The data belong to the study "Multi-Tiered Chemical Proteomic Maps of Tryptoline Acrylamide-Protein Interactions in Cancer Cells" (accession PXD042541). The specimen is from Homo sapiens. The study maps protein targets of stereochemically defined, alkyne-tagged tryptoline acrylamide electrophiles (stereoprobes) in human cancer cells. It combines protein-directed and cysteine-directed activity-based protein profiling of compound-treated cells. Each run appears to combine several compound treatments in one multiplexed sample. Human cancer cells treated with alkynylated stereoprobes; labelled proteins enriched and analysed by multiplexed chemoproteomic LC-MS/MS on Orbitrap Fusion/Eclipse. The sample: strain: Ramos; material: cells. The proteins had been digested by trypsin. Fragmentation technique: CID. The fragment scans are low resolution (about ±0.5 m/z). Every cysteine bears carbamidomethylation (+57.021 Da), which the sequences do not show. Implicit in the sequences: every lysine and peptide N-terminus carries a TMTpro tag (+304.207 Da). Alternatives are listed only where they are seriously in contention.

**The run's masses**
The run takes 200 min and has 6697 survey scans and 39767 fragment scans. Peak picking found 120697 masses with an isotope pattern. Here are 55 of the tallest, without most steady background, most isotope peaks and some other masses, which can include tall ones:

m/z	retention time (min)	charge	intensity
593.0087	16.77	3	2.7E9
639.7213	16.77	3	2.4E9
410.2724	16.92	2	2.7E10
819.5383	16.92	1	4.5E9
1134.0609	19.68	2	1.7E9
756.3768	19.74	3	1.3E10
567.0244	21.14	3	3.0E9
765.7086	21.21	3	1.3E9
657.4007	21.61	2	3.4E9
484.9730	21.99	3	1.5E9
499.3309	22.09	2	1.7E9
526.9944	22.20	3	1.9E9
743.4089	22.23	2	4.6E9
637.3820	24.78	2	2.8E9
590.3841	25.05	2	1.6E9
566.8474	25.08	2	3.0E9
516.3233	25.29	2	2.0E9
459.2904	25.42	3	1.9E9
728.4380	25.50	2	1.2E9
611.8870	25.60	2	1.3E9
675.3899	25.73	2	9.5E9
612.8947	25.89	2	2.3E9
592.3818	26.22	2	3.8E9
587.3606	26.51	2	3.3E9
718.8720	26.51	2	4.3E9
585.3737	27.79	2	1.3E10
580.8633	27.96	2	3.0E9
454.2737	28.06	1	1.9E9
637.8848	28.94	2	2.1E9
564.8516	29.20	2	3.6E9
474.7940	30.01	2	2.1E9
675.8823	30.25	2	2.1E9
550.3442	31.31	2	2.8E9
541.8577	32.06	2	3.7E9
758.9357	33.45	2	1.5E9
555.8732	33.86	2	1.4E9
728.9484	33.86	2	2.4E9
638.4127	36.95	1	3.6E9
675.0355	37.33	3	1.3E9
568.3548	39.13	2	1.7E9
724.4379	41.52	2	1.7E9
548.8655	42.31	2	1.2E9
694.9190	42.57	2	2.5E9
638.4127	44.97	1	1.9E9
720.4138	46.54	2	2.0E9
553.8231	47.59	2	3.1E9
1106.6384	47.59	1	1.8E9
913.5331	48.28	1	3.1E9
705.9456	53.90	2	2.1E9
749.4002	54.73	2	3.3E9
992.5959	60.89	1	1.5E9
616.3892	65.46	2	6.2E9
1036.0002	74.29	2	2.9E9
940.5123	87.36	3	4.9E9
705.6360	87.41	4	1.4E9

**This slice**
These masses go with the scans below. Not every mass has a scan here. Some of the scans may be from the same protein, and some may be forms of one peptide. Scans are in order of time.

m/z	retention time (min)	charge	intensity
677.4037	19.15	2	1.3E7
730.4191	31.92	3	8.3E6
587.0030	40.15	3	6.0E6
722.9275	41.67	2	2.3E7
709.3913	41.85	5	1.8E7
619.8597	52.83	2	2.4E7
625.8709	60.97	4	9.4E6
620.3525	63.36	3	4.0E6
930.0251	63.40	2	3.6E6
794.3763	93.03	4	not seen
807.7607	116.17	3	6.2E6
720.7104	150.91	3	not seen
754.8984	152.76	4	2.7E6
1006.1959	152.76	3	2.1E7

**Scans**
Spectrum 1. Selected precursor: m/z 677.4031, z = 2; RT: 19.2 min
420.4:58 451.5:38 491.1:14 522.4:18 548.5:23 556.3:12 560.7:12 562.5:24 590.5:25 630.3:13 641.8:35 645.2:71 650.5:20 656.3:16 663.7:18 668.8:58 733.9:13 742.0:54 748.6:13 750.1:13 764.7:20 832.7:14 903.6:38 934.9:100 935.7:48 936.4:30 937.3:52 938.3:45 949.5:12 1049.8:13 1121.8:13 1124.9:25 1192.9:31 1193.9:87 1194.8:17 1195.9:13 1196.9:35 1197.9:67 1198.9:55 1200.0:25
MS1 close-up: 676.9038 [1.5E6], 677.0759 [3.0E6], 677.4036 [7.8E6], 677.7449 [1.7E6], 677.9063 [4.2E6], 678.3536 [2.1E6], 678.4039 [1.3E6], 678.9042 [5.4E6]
Peptide candidates:
1) DGLNQAK, 98%
Fragment annotation: 451.5 = y1, 522.4 = y2, 650.5 = y3, 764.7 = y4, 934.9 = y6, 420.4 = b1, 590.5 = b3, 832.7 = b5, 903.6 = b6, 562.5 = a3, 668.8 = precursor-18(2+), 935.7 = y6+i

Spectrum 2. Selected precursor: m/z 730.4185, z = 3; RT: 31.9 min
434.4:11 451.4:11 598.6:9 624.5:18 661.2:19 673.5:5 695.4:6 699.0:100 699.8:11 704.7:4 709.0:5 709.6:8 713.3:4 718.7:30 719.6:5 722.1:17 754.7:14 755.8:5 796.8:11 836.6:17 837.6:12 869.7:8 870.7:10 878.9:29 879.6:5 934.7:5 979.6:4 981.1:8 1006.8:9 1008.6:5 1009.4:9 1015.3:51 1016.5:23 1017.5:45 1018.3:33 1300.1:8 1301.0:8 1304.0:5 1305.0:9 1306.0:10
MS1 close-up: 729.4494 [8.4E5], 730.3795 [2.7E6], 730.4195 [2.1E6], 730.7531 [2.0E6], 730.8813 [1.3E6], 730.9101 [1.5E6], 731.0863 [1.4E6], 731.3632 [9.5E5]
Peptide candidates:
1) EPNQKDDGVFK, 99%
Fragment annotation: 451.4 = y1, 598.6 = y2, 754.7 = y4, 869.7 = y5, 709.0 = y7(2+), 878.9 = y10(2+), 434.4 = b1, 661.2 = b6(2+), 718.7 = b7(2+), 796.8 = b9(2+), 1304.0 = b6-17, 755.8 = y4+i

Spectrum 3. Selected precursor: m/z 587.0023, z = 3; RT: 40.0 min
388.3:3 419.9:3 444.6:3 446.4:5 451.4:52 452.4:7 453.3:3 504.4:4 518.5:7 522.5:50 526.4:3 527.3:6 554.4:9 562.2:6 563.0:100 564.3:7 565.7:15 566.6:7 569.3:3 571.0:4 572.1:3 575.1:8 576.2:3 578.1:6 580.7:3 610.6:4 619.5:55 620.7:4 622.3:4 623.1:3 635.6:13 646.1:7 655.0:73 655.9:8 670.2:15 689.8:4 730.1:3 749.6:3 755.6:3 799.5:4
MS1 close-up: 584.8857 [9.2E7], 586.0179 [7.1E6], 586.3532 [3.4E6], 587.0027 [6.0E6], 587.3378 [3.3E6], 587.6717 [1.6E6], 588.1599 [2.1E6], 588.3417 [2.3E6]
Peptide candidates:
1) LM[+15.9949]DGTSQALAK, 90%
Fragment annotation: 451.4 = y1, 522.5 = y2, 635.6 = y3, 565.7 = b2, 563.0 = b8(2+), 619.5 = b9(2+), 655.0 = b10(2+), 452.4 = y1+i, 566.6 = b2+i

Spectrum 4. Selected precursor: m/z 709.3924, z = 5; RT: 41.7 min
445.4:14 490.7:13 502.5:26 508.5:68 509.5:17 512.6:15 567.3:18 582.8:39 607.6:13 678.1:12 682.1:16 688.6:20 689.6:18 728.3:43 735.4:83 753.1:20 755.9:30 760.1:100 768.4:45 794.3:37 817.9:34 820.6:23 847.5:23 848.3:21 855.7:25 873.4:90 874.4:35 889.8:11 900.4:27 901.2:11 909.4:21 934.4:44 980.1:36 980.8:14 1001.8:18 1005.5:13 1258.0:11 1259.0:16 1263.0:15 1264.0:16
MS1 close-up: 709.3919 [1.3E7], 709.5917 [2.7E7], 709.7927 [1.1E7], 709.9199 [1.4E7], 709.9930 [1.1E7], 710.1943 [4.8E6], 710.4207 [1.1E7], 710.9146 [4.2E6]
Peptide candidates:
1) AEDSICLADSKPLPHQNVTNHVGK, 90%
Fragment annotation: 508.5 = y2, 607.6 = y3, 873.4 = y13(2+), 755.9 = y15(3+), 794.3 = y16(3+), 817.9 = y17(3+), 820.6 = b5, 900.4 = b11(2+), 1005.5 = b13(2+), 582.8 = y13(3+) or b8(2+), 509.5 = y2+i

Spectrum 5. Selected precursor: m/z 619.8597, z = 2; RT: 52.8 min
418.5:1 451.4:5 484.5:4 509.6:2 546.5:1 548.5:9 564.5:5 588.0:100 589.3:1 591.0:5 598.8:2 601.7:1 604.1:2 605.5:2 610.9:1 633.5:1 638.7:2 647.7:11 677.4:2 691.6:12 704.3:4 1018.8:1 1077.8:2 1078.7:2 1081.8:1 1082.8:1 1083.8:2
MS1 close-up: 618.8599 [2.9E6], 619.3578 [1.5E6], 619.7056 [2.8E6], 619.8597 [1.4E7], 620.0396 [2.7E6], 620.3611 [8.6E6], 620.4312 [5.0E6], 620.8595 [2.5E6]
Peptide candidates:
1) ASLDLM[+15.9949]IR, 60%
Fragment annotation: 691.6 = b4, 548.5 = a3 or y4

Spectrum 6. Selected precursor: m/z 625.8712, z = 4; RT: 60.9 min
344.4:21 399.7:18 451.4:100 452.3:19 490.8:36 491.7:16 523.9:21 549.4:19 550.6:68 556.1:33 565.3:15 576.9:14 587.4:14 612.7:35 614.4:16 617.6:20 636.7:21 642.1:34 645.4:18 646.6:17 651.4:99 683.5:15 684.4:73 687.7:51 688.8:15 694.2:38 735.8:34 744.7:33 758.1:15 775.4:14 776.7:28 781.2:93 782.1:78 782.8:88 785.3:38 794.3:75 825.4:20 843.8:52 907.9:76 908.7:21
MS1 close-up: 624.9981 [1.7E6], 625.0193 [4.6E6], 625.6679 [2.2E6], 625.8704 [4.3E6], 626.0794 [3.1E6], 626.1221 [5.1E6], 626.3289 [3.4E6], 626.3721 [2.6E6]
Peptide candidates:
1) EDKELYTVVQHVK, 99%
Fragment annotation: 451.4 = y1, 550.6 = y2, 687.7 = y3, 344.4 = y3(2+), 549.4 = b2, 556.1 = b4(2+), 612.7 = b5(2+), 694.2 = b6(2+), 744.7 = b7(2+), 794.3 = b8(2+), 843.8 = b9(2+), 907.9 = b10(2+), 684.4 = b12(3+), 452.3 = y1+i, 688.8 = y3+i

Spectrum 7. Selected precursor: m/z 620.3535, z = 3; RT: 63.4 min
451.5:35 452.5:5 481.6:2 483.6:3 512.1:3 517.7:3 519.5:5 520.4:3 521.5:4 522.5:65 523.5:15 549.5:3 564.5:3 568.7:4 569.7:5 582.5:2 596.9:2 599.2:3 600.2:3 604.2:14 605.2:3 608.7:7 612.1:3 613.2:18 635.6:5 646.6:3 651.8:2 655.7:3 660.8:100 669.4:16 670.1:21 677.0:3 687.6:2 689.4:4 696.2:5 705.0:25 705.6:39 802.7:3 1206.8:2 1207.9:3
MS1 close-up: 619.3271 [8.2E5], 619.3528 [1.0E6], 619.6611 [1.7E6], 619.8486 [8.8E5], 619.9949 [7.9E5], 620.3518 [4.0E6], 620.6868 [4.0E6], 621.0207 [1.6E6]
Peptide candidates:
1) TLPADYGDSLAK, 99%
Fragment annotation: 451.5 = y1, 522.5 = y2, 635.6 = y3, 519.5 = b2, 687.6 = b4, 802.7 = b5, 512.1 = b7(2+), 613.2 = b9(2+), 669.4 = b10(2+), 705.0 = b11(2+), 1206.8 = b9-18, 604.2 = b9-18(2+), 660.8 = b10-18(2+), 452.5 = y1+i, 523.5 = y2+i

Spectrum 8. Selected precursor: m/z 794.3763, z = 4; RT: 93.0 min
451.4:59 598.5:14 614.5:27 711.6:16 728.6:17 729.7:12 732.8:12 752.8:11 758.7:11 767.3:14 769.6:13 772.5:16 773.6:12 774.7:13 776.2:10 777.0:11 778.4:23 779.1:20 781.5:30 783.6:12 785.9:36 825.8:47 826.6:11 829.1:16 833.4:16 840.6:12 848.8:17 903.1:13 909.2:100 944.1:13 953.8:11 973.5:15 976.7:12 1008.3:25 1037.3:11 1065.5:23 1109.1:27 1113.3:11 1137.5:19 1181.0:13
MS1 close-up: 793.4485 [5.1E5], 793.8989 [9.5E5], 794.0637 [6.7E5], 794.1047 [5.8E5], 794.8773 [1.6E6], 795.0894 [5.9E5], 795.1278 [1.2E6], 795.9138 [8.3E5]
Peptide candidates:
1) LEFFGFEDHETGGDEGGSGSSNYK, 90%
Fragment annotation: 451.4 = y1, 614.5 = y2, 728.6 = y3, 778.4 = b10(2+), 829.1 = b11(2+), 1008.3 = b15(2+), 1137.5 = b19(2+), 1181.0 = b20(2+), 711.6 = y3-17, 1065.5 = b17(2+) or y18(2+)

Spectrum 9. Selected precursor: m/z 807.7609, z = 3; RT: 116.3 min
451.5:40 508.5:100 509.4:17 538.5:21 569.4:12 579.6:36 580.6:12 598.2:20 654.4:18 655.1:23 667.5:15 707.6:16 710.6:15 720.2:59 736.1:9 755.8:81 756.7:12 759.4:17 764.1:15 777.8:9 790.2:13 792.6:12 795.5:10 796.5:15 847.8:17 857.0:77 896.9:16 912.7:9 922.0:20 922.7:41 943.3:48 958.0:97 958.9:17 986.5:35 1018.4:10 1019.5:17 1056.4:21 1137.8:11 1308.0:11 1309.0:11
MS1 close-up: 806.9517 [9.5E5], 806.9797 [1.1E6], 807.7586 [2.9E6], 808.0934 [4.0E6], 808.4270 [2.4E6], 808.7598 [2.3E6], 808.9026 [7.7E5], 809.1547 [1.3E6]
Peptide candidates:
1) ILQDEQYLMASDMAGK, 90%
Fragment annotation: 451.5 = y1, 508.5 = y2, 579.6 = y3, 710.6 = y4, 912.7 = y6, 598.2 = b7(2+), 1308.0 = b8, 654.4 = b8(2+), 720.2 = b9(2+), 755.8 = b10(2+), 922.0 = b13(2+), 986.5 = b15(2+), 790.2 = b11-18(2+), 847.8 = b12-18(2+), 509.4 = y2+i, 580.6 = y3+i, 1309.0 = b8+i

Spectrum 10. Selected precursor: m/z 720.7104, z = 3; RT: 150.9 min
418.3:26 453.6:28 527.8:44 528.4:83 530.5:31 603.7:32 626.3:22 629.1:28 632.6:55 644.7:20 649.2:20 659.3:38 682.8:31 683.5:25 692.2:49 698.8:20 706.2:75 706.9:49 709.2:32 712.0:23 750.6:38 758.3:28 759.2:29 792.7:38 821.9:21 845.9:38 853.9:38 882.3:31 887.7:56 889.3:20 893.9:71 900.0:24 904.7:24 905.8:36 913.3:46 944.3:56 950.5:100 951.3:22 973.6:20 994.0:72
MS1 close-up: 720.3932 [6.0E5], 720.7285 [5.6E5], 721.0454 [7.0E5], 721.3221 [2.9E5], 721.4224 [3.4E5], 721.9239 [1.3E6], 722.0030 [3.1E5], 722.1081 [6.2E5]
Peptide candidates:
1) ISADTIGDEGFFDLLSR, 90%
Fragment annotation: 603.7 = y5, 750.6 = y6, 418.3 = b1, 792.7 = b5, 905.8 = b6, 453.6 = b6(2+), 632.6 = b10(2+), 706.2 = b11(2+), 893.9 = b14(2+), 950.5 = b15(2+), 994.0 = b16(2+)

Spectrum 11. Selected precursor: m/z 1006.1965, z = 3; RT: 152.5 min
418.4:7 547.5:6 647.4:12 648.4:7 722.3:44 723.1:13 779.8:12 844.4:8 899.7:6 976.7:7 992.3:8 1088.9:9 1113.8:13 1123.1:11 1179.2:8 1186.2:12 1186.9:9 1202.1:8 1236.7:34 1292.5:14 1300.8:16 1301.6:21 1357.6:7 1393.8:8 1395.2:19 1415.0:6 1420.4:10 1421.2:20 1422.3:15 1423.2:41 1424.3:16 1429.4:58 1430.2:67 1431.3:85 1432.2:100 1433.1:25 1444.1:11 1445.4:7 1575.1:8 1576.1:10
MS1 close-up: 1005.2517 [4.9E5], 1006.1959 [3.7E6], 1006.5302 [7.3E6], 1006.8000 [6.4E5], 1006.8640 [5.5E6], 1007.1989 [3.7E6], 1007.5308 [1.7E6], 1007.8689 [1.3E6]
Peptide candidates:
1) LENLNEAIEEDIVQSVLRPTNCR, 90%
Fragment annotation: 647.4 = y5, 722.3 = y12(2+), 779.8 = y13(2+), 418.4 = b1, 547.5 = b2, 844.4 = b12(2+) or y14(2+)

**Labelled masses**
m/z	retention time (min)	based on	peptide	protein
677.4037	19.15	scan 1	DGLNQAK	WAPL
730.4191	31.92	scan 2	EPNQKDDGVFK	WAPL
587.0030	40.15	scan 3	LM[+15.9949]DGTSQALAK	WAPL
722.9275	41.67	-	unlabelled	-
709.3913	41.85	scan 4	AEDSICLADSKPLPHQNVTNHVGK	WAPL
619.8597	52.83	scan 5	ASLDLM[+15.9949]IR (uncertain)	WAPL, if the peptide is right
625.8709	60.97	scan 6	EDKELYTVVQHVK	WAPL
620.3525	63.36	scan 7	TLPADYGDSLAK	UBP1
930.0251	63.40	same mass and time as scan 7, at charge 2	TLPADYGDSLAK	UBP1
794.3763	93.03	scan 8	LEFFGFEDHETGGDEGGSGSSNYK	WAPL
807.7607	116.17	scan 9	ILQDEQYLMASDMAGK	DCAF4
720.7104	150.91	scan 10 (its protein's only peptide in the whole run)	ISADTIGDEGFFDLLSR	GPSM2 (rests on one peptide)
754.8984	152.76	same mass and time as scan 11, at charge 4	LENLNEAIEEDIVQSVLRPTNCR	WAPL
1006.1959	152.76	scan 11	LENLNEAIEEDIVQSVLRPTNCR	WAPL

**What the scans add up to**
- Scans 1, 2, 3, 4, 6, 8 and 11: 7 peptides of Wings apart-like protein homolog (WAPL, Q7Z5K2). These scans cover residues 272-294, 314-324, 332-338, 426-449, 587-597, 628-640 and 901-924 of its 1190 residues. Scan 5 may belong here too.